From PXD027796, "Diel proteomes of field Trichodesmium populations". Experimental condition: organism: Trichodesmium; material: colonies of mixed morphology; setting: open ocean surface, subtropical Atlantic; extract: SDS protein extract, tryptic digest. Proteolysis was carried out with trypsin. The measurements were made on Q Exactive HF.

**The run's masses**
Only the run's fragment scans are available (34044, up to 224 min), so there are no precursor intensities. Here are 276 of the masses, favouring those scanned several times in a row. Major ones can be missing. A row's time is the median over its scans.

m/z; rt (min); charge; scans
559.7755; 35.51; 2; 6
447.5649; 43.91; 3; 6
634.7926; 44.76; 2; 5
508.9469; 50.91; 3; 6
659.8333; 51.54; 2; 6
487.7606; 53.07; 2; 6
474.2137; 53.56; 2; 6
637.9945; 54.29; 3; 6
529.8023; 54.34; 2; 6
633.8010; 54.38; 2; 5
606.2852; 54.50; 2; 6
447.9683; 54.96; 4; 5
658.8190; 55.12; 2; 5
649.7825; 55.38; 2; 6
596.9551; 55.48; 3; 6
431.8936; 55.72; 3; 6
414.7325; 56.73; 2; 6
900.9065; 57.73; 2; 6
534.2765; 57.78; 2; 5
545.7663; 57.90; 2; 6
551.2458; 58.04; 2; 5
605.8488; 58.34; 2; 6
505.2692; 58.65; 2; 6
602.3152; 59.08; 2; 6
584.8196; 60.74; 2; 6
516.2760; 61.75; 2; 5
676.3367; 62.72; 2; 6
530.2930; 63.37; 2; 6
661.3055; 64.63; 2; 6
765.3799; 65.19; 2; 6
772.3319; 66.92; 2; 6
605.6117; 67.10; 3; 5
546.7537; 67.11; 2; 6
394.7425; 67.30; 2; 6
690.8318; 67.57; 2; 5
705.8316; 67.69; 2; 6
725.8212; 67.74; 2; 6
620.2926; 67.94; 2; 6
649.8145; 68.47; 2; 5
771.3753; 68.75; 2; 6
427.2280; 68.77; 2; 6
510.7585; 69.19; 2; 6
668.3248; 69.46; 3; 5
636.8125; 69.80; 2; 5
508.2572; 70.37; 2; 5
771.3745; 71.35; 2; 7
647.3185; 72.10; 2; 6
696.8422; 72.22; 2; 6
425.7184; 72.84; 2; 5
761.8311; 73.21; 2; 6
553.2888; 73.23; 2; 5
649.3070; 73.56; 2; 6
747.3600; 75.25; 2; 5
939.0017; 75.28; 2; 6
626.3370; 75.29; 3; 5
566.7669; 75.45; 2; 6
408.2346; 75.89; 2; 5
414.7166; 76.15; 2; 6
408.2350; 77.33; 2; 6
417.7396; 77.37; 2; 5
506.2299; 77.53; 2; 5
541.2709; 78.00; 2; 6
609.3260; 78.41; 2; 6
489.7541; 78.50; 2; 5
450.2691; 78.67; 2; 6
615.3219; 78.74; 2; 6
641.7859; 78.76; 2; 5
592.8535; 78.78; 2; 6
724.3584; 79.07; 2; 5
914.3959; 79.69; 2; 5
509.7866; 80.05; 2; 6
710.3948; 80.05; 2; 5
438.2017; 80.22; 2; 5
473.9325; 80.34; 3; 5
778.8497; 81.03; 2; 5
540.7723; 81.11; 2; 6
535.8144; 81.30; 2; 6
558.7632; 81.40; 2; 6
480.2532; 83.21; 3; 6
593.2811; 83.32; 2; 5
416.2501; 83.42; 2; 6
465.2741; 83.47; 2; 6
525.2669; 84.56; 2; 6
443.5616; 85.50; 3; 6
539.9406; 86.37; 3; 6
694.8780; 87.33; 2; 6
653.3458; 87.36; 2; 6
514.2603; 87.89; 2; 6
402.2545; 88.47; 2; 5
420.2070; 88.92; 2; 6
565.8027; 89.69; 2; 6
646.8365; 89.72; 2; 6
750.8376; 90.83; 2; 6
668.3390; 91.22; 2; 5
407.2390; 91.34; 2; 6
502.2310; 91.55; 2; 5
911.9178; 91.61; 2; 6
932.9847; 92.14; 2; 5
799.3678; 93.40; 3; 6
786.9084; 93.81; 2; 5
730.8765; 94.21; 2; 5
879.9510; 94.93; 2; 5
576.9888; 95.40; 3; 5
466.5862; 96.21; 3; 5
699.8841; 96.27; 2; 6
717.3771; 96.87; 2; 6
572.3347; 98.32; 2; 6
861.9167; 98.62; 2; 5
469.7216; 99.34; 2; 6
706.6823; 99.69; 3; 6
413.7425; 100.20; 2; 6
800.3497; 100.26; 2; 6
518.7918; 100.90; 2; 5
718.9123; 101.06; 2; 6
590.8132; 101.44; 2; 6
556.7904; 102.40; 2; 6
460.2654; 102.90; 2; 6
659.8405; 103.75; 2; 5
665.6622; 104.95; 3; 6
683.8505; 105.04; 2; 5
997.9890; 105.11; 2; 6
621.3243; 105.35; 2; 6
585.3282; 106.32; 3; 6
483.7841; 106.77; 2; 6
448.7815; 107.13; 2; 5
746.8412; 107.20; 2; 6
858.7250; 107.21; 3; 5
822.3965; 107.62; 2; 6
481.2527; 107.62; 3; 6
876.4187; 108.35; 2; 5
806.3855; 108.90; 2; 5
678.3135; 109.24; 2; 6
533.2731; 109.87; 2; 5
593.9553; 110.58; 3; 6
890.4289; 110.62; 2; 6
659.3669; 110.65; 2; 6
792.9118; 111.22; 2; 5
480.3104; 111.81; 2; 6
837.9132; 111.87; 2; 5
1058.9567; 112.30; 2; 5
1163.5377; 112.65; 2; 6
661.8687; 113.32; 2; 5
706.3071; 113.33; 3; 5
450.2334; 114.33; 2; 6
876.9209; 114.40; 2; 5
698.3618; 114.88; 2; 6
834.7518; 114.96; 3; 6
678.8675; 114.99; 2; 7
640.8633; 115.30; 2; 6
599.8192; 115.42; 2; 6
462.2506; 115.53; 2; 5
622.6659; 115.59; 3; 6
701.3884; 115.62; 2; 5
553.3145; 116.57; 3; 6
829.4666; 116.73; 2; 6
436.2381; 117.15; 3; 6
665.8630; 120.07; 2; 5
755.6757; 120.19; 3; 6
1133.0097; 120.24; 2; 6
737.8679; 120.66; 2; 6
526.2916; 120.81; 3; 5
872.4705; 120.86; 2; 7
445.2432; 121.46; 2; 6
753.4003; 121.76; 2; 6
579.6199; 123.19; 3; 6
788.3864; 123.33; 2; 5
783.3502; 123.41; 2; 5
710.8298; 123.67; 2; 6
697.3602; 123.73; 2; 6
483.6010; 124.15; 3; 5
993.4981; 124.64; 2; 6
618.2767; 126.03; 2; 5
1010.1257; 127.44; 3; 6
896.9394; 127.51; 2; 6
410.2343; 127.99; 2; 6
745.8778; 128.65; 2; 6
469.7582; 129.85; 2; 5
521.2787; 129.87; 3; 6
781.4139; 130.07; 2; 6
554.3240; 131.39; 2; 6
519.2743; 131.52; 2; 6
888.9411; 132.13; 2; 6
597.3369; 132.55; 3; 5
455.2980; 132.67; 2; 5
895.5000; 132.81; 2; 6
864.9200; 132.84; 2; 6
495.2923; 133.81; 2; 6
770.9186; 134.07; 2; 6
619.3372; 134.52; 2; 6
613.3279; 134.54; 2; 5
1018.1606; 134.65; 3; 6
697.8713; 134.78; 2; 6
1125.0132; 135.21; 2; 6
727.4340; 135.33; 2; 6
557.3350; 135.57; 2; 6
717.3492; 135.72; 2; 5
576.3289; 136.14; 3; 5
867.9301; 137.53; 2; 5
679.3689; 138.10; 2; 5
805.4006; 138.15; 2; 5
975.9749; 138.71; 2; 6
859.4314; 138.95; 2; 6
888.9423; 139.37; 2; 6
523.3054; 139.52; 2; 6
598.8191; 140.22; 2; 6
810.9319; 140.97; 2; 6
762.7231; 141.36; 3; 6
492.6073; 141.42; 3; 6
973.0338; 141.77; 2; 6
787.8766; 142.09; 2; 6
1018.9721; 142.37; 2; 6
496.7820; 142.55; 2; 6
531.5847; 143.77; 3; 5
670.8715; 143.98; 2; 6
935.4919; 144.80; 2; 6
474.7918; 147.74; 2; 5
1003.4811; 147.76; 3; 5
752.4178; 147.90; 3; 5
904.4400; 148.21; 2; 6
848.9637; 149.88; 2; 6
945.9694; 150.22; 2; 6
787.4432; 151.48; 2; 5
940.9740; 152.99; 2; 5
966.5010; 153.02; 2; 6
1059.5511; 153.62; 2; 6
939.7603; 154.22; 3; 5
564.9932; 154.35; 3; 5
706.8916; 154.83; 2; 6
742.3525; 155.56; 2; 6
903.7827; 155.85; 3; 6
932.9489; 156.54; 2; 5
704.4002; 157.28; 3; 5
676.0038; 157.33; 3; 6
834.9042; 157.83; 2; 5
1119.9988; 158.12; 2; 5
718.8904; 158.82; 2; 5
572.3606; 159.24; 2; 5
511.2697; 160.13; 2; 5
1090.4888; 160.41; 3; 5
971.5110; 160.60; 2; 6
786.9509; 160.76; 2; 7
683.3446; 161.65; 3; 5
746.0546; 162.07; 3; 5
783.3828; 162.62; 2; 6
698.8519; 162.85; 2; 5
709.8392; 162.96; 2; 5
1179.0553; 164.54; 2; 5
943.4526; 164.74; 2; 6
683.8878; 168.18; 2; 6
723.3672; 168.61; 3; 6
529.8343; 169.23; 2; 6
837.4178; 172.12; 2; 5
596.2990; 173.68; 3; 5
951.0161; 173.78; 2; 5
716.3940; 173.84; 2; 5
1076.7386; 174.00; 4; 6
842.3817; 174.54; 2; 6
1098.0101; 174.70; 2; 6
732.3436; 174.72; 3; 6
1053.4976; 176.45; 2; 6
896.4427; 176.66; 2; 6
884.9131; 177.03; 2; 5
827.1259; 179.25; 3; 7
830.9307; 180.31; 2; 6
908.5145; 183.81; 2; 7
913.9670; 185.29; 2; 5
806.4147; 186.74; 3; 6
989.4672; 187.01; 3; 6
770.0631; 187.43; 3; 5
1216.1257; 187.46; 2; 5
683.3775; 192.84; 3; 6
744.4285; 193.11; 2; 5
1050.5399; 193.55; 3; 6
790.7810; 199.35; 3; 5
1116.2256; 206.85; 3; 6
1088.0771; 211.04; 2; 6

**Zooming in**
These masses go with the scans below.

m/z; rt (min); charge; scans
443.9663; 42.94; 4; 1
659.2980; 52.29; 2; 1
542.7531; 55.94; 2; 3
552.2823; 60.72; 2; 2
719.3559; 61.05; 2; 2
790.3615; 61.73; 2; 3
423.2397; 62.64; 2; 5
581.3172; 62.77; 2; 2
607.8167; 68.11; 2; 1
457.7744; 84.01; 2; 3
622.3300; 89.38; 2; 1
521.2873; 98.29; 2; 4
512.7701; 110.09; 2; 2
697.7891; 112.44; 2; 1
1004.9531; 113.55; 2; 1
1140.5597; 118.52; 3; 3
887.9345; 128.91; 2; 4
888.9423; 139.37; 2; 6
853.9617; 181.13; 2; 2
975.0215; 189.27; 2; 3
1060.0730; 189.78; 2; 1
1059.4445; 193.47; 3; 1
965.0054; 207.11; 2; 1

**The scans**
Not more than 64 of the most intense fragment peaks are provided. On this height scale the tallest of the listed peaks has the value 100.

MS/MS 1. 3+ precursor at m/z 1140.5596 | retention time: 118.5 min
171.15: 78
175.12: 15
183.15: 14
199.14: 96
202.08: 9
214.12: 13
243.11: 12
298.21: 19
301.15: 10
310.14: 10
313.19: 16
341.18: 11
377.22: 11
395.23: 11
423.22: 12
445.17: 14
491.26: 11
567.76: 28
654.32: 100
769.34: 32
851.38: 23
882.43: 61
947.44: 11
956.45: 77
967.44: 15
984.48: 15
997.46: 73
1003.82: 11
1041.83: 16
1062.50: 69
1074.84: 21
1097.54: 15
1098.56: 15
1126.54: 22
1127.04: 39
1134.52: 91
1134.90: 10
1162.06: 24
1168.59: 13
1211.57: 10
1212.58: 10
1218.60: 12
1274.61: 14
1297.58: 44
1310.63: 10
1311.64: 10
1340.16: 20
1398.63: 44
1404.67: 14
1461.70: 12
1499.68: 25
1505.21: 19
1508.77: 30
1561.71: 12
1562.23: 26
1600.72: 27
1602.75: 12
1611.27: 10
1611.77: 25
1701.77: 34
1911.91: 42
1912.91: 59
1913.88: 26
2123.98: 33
Ion assignments: -
Putative IDs: unassigned

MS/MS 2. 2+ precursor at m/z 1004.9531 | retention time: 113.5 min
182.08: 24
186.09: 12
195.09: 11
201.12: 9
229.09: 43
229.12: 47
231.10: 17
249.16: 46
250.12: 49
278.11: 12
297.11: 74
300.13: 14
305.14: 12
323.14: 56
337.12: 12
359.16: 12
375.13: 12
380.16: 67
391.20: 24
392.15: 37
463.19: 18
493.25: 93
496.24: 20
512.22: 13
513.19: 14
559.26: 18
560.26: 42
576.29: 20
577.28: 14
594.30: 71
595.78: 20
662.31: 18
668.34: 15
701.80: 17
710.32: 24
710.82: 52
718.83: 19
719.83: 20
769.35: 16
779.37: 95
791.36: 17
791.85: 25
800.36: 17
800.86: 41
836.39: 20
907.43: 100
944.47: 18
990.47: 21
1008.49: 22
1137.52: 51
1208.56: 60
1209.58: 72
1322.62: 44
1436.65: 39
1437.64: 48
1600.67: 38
Ion assignments: 182.08 [y1]; 297.11 [y2]; 186.09 [b2]; 323.14 [b3]; 380.16 [b4]; 493.25 [b5]; 594.30 [b6]; 779.37 [b8]; 836.39 [b9]; 907.43 [b10]; 1008.49 [b11]; 1137.52 [b12]; 1208.56 [b13]; 1322.62 [b14]; 1436.65 [b15]; 718.83 [b15(2+)]; 800.36 [b16(2+)]; 305.14 [b3-18]; 576.29 [b6-18]; 990.47 [b11-18]; 496.24 [b11-17(2+)]; 560.26 [b12-18(2+)]; 595.78 [b13-18(2+)]; 710.32 [b15-17(2+)]; 791.36 [b16-18(2+)]; 791.85 [b16-17(2+)]; 195.09 [internal HG]; 201.12 [internal ID-28]; 229.09 [internal NN]; 229.12 [internal ID]; 231.10 [internal TE]; 250.12 [internal NY-28]; 278.11 [internal NY]; 300.13 [internal ANN]; 392.15 [internal NNY]; 463.19 [internal ANNY]; 1437.64 [b15 M+1]
Putative IDs:
1) ANHGITGQGATEANNYIDY	0.99

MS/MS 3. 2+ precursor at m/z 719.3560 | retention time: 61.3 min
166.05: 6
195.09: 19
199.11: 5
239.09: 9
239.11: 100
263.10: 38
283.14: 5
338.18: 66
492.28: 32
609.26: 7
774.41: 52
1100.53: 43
Ion assignments: 492.28 [y4]; 774.41 [y7]; 1100.53 [y10]; 239.11 [b2]; 338.18 [b3]; 199.11 [internal PT]; 283.14 [internal PGQ]; 609.26 [internal PNDPGQ]
Putative IDs:
1) THVPNDPGQPTFK	0.90

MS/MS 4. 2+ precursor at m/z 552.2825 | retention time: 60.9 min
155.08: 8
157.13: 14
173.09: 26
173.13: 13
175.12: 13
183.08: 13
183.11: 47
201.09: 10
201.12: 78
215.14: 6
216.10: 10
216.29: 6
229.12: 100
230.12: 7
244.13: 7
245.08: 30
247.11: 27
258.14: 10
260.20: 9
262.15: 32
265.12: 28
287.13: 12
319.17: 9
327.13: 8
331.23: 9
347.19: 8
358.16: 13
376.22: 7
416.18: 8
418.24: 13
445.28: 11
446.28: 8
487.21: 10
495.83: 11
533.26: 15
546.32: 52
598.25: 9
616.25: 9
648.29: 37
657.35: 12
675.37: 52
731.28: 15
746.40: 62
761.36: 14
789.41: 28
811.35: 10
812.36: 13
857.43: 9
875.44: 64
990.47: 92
Ion assignments: 260.20 [y2]; 331.23 [y3]; 445.28 [y4]; 546.32 [y5]; 675.37 [y6]; 746.40 [y7]; 875.44 [y8]; 990.47 [y9]; 229.12 [b2]; 358.16 [b3]; 657.35 [y6-18]; 857.43 [y8-18]; 201.12 [a2]; 173.09 [internal EA-28]; 183.08 [internal EA-18]; 201.09 [internal EA]; 216.10 [internal TN]; 245.08 [internal DE]; 287.13 [internal TNA]; 416.18 [internal AETN]
Putative IDs:
1) LDEAETNALK	0.99

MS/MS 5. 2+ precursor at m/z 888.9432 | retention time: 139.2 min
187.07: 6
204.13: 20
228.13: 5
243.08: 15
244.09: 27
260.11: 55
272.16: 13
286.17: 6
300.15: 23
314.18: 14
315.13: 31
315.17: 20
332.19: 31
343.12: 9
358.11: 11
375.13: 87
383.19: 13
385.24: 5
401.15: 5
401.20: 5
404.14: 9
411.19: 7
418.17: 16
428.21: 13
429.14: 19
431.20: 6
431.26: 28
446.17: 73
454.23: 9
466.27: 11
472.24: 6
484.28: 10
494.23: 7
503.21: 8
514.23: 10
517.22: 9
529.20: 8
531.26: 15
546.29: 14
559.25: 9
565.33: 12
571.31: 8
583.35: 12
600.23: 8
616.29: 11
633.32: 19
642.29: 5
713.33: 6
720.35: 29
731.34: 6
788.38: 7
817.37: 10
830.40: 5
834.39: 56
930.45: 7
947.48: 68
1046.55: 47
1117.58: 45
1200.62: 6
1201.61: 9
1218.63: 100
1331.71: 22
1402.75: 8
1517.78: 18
Ion assignments: 204.13 [y2]; 332.19 [y3]; 431.26 [y4]; 546.29 [y5]; 633.32 [y6]; 720.35 [y7]; 834.39 [y8]; 947.48 [y9]; 1046.55 [y10]; 1117.58 [y11]; 1218.63 [y12]; 1331.71 [y13]; 1402.75 [y14]; 1517.78 [y15]; 260.11 [b2]; 375.13 [b3]; 446.17 [b4]; 559.25 [b5]; 731.34 [b7]; 830.40 [b8]; 314.18 [y3-18]; 315.17 [y3-17]; 616.29 [y6-17]; 817.37 [y8-17]; 930.45 [y9-17]; 1200.62 [y12-18]; 1201.61 [y12-17]; 243.08 [b2-17]; 358.11 [b3-17]; 429.14 [b4-17]; 642.29 [b6-18]; 713.33 [b7-18]; 418.17 [a4]; 531.26 [a5]; 187.07 [internal DA]; 228.13 [internal IN]; 244.09 [internal QD]; 272.16 [internal TAV]; 286.17 [internal AIT]; 300.15 [internal DAI]; 315.13 [internal QDA]; 385.24 [internal ITAV]; 401.20 [internal DAIT]; 404.14 [internal NSSD]; 428.21 [internal QDAI]
Putative IDs:
1) MQDAITAVINSSDVQGK	0.99

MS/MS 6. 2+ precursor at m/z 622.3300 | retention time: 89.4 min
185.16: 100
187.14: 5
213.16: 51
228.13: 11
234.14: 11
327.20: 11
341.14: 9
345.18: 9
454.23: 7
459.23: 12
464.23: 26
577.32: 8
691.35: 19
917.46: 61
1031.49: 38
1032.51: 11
Ion assignments: 234.14 [y2]; 464.23 [y4]; 577.32 [y5]; 691.35 [y6]; 917.46 [y8]; 459.23 [y8(2+)]; 1031.49 [y9]; 213.16 [b2]; 327.20 [b3]; 185.16 [a2]; 228.13 [internal IN]; 341.14 [internal NPE]; 454.23 [internal INPE]
Putative IDs:
1) VINPENLSE[Methyl]SK	0.85

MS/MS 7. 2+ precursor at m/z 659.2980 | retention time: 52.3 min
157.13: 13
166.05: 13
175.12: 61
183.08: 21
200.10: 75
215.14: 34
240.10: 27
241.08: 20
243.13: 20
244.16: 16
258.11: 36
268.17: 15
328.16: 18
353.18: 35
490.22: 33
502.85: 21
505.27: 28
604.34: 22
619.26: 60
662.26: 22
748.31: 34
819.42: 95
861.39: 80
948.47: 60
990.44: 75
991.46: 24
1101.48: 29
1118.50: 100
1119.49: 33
Ion assignments: 175.12 [y1]; 490.22 [y4]; 619.26 [y5]; 748.31 [y6]; 861.39 [y7]; 990.44 [y8]; 1118.50 [y9]; 200.10 [b2]; 328.16 [b3]; 183.08 [b2-17]; 240.10 [internal QE-18]; 258.11 [internal QE]
Putative IDs:
1) AQQELEEAEDR	0.99
Apparently also in the isolation window: EIQEGSAVTATGR [z=2] - 243.13 [b2]; 505.27 [y5]; 604.34 [y6]; 819.42 [y9]; 948.47 [y10]

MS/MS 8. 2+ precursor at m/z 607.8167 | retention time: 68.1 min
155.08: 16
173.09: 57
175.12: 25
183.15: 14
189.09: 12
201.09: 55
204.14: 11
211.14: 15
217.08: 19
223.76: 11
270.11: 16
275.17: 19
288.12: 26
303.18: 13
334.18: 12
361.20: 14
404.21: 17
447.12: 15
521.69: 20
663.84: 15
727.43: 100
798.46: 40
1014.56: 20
Ion assignments: 204.14 [y2]; 275.17 [y3]; 404.21 [y4]; 727.43 [y7]; 201.09 [b2]; 288.12 [b3]; 270.11 [b3-18]; 173.09 [a2]; 183.15 [internal PI-28]; 189.09 [internal ES-28]; 211.14 [internal PI]; 217.08 [internal ES]
Putative IDs:
1) AESEAPIIEAGK	0.99

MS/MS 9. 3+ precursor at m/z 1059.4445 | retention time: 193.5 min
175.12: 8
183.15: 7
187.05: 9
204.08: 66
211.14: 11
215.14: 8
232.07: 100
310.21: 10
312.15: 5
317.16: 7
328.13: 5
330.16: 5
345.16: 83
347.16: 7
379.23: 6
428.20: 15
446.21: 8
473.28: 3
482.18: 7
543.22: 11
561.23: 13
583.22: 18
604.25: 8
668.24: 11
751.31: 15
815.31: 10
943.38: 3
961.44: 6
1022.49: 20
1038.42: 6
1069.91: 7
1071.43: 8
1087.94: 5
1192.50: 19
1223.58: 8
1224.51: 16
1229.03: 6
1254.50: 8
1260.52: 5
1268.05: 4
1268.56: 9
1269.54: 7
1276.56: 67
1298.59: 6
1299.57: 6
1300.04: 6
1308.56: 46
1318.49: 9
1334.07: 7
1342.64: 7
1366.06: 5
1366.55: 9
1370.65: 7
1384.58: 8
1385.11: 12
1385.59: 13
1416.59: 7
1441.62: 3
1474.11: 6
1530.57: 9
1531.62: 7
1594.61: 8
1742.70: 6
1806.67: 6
Ion assignments: -
Putative IDs: unknown

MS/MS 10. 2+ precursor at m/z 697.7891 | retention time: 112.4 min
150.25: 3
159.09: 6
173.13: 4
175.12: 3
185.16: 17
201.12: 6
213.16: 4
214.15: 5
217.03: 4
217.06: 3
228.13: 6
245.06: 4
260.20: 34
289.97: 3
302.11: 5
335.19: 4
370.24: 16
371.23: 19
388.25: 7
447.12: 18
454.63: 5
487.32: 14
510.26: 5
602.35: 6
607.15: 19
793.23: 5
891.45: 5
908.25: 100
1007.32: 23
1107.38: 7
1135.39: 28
Ion assignments: 260.20 [y2]; 388.25 [y3]; 487.32 [y4]; 602.35 [y5]; 245.06 [b2]; 447.12 [b4]; 607.15 [b5]; 793.23 [b6]; 908.25 [b7]; 1007.32 [b8]; 1135.39 [b9]; 370.24 [y3-18]; 371.23 [y3-17]; 217.06 [a2]; 1107.38 [a9]; 228.13 [internal VQ]; 302.11 [internal WD]; 159.09 [imm W]
Putative IDs:
1) M[Oxidation]D[Dehydrated]SDC[Carbamidomethyl]WDVQLK	0.65
2) M[Oxidation]DSD[Dehydrated]C[Carbamidomethyl]WDVQLK	0.10
3) M[Oxidation]DS[Dehydrated]DC[Carbamidomethyl]WDVQLK	0.10
These differ only in where the modification sits.

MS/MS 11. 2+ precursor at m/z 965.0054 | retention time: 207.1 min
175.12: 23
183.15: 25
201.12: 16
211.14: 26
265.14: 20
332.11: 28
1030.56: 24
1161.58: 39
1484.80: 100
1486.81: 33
Ion assignments: 175.12 [y1]; 1030.56 [y10]; 1161.58 [y11]; 1484.80 [y14]; 332.11 [b3]; 183.15 [internal IP-28]; 211.14 [internal IP]
Putative IDs:
1) ESDIPIIMLTALGDVADR	0.90

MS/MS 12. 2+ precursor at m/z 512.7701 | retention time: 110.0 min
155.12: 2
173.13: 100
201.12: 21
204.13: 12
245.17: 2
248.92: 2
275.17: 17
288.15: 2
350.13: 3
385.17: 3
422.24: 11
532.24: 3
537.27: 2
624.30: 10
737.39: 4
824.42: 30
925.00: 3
Ion assignments: 204.13 [y2]; 275.17 [y3]; 422.24 [y4]; 537.27 [y5]; 624.30 [y6]; 737.39 [y7]; 824.42 [y8]; 201.12 [b2]; 288.15 [b3]; 173.13 [a2]; 350.13 [internal SDF]
Putative IDs:
1) TVSLSDFAGK	0.99

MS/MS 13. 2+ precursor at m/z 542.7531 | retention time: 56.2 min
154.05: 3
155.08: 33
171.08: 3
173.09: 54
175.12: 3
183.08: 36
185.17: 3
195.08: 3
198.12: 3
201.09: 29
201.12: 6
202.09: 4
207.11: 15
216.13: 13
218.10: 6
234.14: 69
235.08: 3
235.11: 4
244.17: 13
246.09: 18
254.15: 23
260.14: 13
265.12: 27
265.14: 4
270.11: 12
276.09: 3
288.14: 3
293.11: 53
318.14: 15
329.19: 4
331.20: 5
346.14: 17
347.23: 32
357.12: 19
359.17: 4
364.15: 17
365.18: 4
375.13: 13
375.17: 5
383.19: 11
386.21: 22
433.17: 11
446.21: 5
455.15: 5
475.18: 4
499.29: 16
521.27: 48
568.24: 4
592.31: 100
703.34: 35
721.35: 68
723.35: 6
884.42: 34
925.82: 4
Ion assignments: 234.14 [y2]; 347.23 [y3]; 521.27 [y4]; 592.31 [y5]; 721.35 [y6]; 884.42 [y7]; 201.09 [b2]; 364.15 [b3]; 216.13 [y2-18]; 703.34 [y6-18]; 183.08 [b2-18]; 346.14 [b3-18]; 475.18 [b4-18]; 173.09 [a2]; 201.12 [internal IS]; 207.11 [internal AY-28]; 218.10 [internal AC[Propionamide]-28]; 235.11 [internal AY]; 246.09 [internal AC[Propionamide]]; 260.14 [internal C[Propionamide]I-28]; 265.12 [internal YE-28]; 288.14 [internal C[Propionamide]I]; 293.11 [internal YE]; 357.12 [internal EAC[Propionamide]-18]; 359.17 [internal AC[Propionamide]I]; 375.13 [internal EAC[Propionamide]]; 375.17 [internal C[Propionamide]IS]; 446.21 [internal AC[Propionamide]IS]
Putative IDs:
1) EAYEAC[Propionamide]ISK	0.90

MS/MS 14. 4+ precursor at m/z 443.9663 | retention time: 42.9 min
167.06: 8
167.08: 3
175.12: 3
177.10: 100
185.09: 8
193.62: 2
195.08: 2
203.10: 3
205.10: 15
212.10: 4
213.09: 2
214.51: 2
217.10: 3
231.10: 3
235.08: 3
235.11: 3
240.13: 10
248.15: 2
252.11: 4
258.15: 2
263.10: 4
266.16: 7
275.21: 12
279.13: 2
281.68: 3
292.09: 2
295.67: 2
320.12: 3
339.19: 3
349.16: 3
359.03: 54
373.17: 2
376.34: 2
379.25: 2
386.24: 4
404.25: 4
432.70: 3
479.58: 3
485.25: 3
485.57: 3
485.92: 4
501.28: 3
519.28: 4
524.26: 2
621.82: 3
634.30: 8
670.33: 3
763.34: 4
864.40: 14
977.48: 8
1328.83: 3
Ion assignments: 275.21 [y2]; 404.25 [y3]; 519.28 [y4]; 634.30 [y5]; 212.10 [y5(3+)]; 763.34 [y6]; 864.40 [y7]; 432.70 [y7(2+)]; 977.48 [y8]; 621.82 [y10(2+)]; 485.25 [y12(3+)]; 205.10 [b2]; 320.12 [b3]; 386.24 [y3-18]; 193.62 [y3-18(2+)]; 373.17 [y6-18(2+)]; 670.33 [y11-17(2+)]; 177.10 [a2]; 185.09 [internal DP-28]; 203.10 [internal TE-28]; 213.09 [internal DP]; 231.10 [internal TE]; 235.11 [internal FD-28]; 240.13 [internal EK-18]; 252.11 [internal NH]; 258.15 [internal EK]; 263.10 [internal FD]; 266.16 [internal HK]; 349.16 [internal PNH]
Putative IDs:
1) GFDPNHKITEDDEKK	0.99

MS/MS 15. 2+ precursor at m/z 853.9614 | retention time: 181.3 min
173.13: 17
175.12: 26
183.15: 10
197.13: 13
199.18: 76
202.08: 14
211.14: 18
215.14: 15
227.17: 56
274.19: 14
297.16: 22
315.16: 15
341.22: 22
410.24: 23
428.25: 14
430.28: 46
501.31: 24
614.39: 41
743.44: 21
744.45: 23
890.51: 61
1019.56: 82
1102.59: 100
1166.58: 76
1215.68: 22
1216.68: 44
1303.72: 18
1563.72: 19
Ion assignments: 175.12 [y1]; 274.19 [y2]; 430.28 [y4]; 501.31 [y5]; 614.39 [y6]; 743.44 [y7]; 890.51 [y8]; 1019.56 [y9]; 1166.58 [y10]; 227.17 [b2]; 341.22 [b3]; 428.25 [b4]; 1102.59 [y10-64]; 1215.68 [y11-64]; 410.24 [b4-18]; 199.18 [a2]; 202.08 [internal NS]; 297.16 [internal LNS-18]; 315.16 [internal LNS]
Putative IDs:
1) LLNSIM[Oxidation]EFELAGVVR	0.99

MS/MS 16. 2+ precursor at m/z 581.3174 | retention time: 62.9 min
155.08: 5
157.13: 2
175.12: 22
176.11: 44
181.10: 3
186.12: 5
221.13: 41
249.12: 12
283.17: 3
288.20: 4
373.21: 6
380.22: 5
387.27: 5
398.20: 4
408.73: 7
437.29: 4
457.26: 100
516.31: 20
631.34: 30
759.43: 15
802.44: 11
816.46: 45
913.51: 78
Ion assignments: 175.12 [y1]; 288.20 [y2]; 387.27 [y3]; 516.31 [y4]; 631.34 [y5]; 759.43 [y6]; 380.22 [y6(2+)]; 816.46 [y7]; 408.73 [y7(2+)]; 913.51 [y8]; 457.26 [y8(2+)]; 249.12 [b2]; 221.13 [a2]; 155.08 [internal PG]; 186.12 [internal GK]; 283.17 [internal PGK]; 398.20 [internal PGKD]
Putative IDs:
1) FTPGKDEVIR	0.99

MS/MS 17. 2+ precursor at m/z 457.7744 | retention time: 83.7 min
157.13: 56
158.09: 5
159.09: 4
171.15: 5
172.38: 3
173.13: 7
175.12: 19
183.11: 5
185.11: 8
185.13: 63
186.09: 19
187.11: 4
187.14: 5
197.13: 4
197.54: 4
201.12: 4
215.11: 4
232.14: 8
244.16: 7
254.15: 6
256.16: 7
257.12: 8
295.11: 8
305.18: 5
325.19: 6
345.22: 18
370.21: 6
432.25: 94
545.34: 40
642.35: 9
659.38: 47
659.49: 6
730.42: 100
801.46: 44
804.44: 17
Ion assignments: 175.12 [y1]; 232.14 [y2]; 345.22 [y3]; 432.25 [y4]; 545.34 [y5]; 659.38 [y6]; 730.42 [y7]; 801.46 [y8]; 185.13 [b2]; 256.16 [b3]; 370.21 [b4]; 158.09 [y1-17]; 215.11 [y2-17]; 642.35 [y6-17]; 157.13 [a2]; 173.13 [internal IS-28]; 183.11 [internal IS-18]; 186.09 [internal AN]; 201.12 [internal IS]; 257.12 [internal AAN]
Putative IDs:
1) LAANISIGR	0.99

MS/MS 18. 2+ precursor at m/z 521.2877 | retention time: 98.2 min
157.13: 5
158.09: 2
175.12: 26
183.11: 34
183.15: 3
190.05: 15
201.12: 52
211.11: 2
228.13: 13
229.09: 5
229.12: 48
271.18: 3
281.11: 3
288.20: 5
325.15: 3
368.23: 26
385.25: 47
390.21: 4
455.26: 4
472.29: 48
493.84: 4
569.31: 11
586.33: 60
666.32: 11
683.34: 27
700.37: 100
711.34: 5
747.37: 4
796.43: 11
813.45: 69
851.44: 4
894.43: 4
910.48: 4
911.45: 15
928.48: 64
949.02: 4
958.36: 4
Ion assignments: 175.12 [y1]; 288.20 [y2]; 385.25 [y3]; 472.29 [y4]; 586.33 [y5]; 700.37 [y6]; 813.45 [y7]; 928.48 [y8]; 229.12 [b2]; 158.09 [y1-17]; 271.18 [y2-17]; 368.23 [y3-17]; 455.26 [y4-17]; 228.13 [y4-17(2+)]; 569.31 [y5-17]; 683.34 [y6-17]; 796.43 [y7-17]; 910.48 [y8-18]; 911.45 [y8-17]; 211.11 [b2-18]; 201.12 [a2]
Putative IDs:
1) LDLNNSPLR	0.99

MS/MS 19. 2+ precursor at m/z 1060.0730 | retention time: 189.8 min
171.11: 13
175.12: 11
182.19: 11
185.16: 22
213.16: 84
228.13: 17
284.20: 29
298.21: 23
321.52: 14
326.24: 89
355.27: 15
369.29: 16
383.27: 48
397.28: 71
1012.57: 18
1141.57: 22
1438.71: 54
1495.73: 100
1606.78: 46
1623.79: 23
Ion assignments: -
Putative IDs: no reliable match

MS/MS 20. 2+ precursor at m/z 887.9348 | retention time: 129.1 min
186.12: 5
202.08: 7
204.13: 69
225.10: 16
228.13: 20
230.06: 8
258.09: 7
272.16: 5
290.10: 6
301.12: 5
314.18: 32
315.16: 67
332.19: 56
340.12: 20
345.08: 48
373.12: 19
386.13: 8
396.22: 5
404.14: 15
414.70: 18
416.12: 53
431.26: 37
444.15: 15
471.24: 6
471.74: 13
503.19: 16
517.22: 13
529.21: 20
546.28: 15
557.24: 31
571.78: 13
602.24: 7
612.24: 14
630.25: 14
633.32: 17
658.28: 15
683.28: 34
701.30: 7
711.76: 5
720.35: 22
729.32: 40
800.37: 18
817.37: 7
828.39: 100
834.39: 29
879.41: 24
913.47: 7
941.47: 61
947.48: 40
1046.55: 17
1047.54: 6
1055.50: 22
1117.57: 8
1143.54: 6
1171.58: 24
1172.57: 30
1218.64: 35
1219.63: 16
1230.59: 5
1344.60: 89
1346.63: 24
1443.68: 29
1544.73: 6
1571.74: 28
Relative to scan 5, the neutral mass is about 2.02 Da lighter. Recurring here: scan 5's y5, y6, y7, y8, y9, y10, y11 and y12. Moved by the same mass: scan 5's b3 to 373.12, b4 to 444.15, b5 to 557.24, b7 to 729.32, b8 to 828.39.
Ion assignments: 204.13 [y2]; 332.19 [y3]; 431.26 [y4]; 546.28 [y5]; 633.32 [y6]; 720.35 [y7]; 834.39 [y8]; 947.48 [y9]; 1046.55 [y10]; 1117.57 [y11]; 1218.64 [y12]; 373.12 [b3]; 444.15 [b4]; 557.24 [b5]; 658.28 [b6]; 729.32 [b7]; 828.39 [b8]; 941.47 [b9]; 1055.50 [b10]; 1344.60 [b13]; 1443.68 [b14]; 1571.74 [b15]; 186.12 [y2-18]; 314.18 [y3-18]; 315.16 [y3-17]; 817.37 [y8-17]; 258.09 [b2-18]; 879.41 [p-17(2+)]; 202.08 [internal NS]; 228.13 [internal IN]; 272.16 [internal TAV]; 290.10 [internal SSD]; 404.14 [internal NSSD]
Putative IDs:
1) M[Oxidation]QD[Dehydrated]AITAVINSSDVQGK	0.80

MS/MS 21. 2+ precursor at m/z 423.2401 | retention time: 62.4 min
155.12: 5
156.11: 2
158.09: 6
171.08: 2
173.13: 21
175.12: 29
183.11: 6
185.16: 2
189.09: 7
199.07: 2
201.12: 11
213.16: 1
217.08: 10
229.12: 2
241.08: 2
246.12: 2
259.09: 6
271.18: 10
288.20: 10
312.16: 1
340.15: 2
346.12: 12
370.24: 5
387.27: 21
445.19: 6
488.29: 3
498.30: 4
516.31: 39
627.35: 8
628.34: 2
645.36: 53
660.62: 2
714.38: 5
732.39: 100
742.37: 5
Ion assignments: 175.12 [y1]; 288.20 [y2]; 387.27 [y3]; 516.31 [y4]; 645.36 [y5]; 732.39 [y6]; 201.12 [b2]; 158.09 [y1-17]; 271.18 [y2-17]; 370.24 [y3-17]; 498.30 [y4-18]; 627.35 [y5-18]; 714.38 [y6-18]; 183.11 [b2-18]; 312.16 [b3-18]; 173.13 [a2]; 185.16 [internal VI-28]; 189.09 [internal SE-28]; 199.07 [internal SE-18]; 213.16 [internal VI]; 217.08 [internal SE]; 229.12 [internal EV]; 241.08 [internal EE-18]; 259.09 [internal EE]; 346.12 [internal SEE]; 445.19 [internal SEEV]
Putative IDs:
1) LSEEVIR	0.99

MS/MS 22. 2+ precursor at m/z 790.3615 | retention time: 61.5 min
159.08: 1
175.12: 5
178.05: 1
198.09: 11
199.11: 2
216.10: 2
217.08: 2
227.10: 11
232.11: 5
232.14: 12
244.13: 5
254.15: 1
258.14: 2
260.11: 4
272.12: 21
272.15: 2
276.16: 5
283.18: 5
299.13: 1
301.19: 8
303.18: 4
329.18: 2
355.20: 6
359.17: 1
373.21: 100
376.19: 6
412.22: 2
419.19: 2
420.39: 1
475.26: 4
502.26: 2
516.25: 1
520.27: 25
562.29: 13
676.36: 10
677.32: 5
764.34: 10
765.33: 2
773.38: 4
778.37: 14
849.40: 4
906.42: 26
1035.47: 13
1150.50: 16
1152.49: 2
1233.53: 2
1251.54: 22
Ion assignments: 175.12 [y1]; 376.19 [y3]; 475.26 [y4]; 562.29 [y5]; 677.32 [y6]; 778.37 [y7]; 849.40 [y8]; 906.42 [y9]; 1035.47 [y10]; 1251.54 [y12]; 159.08 [b2]; 216.10 [b3]; 329.18 [b4]; 359.17 [y3-17]; 1233.53 [y12-18]; 198.09 [b3-18]; 301.19 [a4]; 258.14 [internal GLS]
Putative IDs:
1) GTGLSEEGATDSVSNR	0.99

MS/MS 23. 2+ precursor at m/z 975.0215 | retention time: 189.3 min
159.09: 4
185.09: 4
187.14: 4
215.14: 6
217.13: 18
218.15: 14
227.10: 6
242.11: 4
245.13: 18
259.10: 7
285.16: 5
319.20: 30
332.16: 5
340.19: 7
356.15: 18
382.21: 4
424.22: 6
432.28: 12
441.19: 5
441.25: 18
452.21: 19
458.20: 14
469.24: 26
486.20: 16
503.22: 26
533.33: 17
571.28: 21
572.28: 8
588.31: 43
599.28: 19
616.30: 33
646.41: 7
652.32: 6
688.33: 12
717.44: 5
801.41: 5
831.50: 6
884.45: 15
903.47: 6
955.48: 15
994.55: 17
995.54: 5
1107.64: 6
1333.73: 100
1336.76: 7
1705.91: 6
Ion assignments: 218.15 [y2]; 319.20 [y3]; 432.28 [y4]; 533.33 [y5]; 646.41 [y6]; 717.44 [y7]; 831.50 [y8]; 994.55 [y9]; 1107.64 [y10]; 1333.73 [y12]; 245.13 [b2]; 332.16 [b3]; 503.22 [b5]; 616.30 [b6]; 955.48 [b9]; 486.20 [b5-17]; 599.28 [b6-17]; 217.13 [a2]; 588.31 [a6]; 185.09 [internal PS]; 187.14 [internal LT-28]; 215.14 [internal LT]; 227.10 [internal PE]; 242.11 [internal PSG]; 259.10 [internal SGN]; 285.16 [internal GNL]; 340.19 [internal LPE]; 356.15 [internal PSGN]; 382.21 [internal GNLP]; 469.24 [internal PSGNL]; 688.33 [internal PEIYNA]
Putative IDs:
1) FPSGNLPEIYNALTITAK	0.99

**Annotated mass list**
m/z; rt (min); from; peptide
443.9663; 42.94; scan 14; GFDPNHKITEDDEKK
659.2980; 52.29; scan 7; AQQELEEAEDR
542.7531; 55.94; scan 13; EAYEAC[Propionamide]ISK
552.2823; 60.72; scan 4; LDEAETNALK
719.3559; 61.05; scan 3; THVPNDPGQPTFK
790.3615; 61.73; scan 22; GTGLSEEGATDSVSNR
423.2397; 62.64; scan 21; LSEEVIR
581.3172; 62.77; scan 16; FTPGKDEVIR
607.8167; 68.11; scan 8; AESEAPIIEAGK
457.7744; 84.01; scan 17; LAANISIGR
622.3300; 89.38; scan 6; VINPENLSE[Methyl]SK
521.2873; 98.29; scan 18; LDLNNSPLR
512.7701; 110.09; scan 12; TVSLSDFAGK
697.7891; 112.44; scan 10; M[Oxidation]D[Dehydrated]SDC[Carbamidomethyl]WDVQLK (site uncertain)
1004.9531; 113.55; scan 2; ANHGITGQGATEANNYIDY
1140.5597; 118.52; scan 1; unlabelled
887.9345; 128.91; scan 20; M[Oxidation]QD[Dehydrated]AITAVINSSDVQGK (uncertain)
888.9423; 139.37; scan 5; MQDAITAVINSSDVQGK
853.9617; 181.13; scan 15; LLNSIM[Oxidation]EFELAGVVR
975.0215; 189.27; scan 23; FPSGNLPEIYNALTITAK
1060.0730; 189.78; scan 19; unlabelled
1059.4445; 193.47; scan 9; unlabelled
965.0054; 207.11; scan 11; ESDIPIIMLTALGDVADR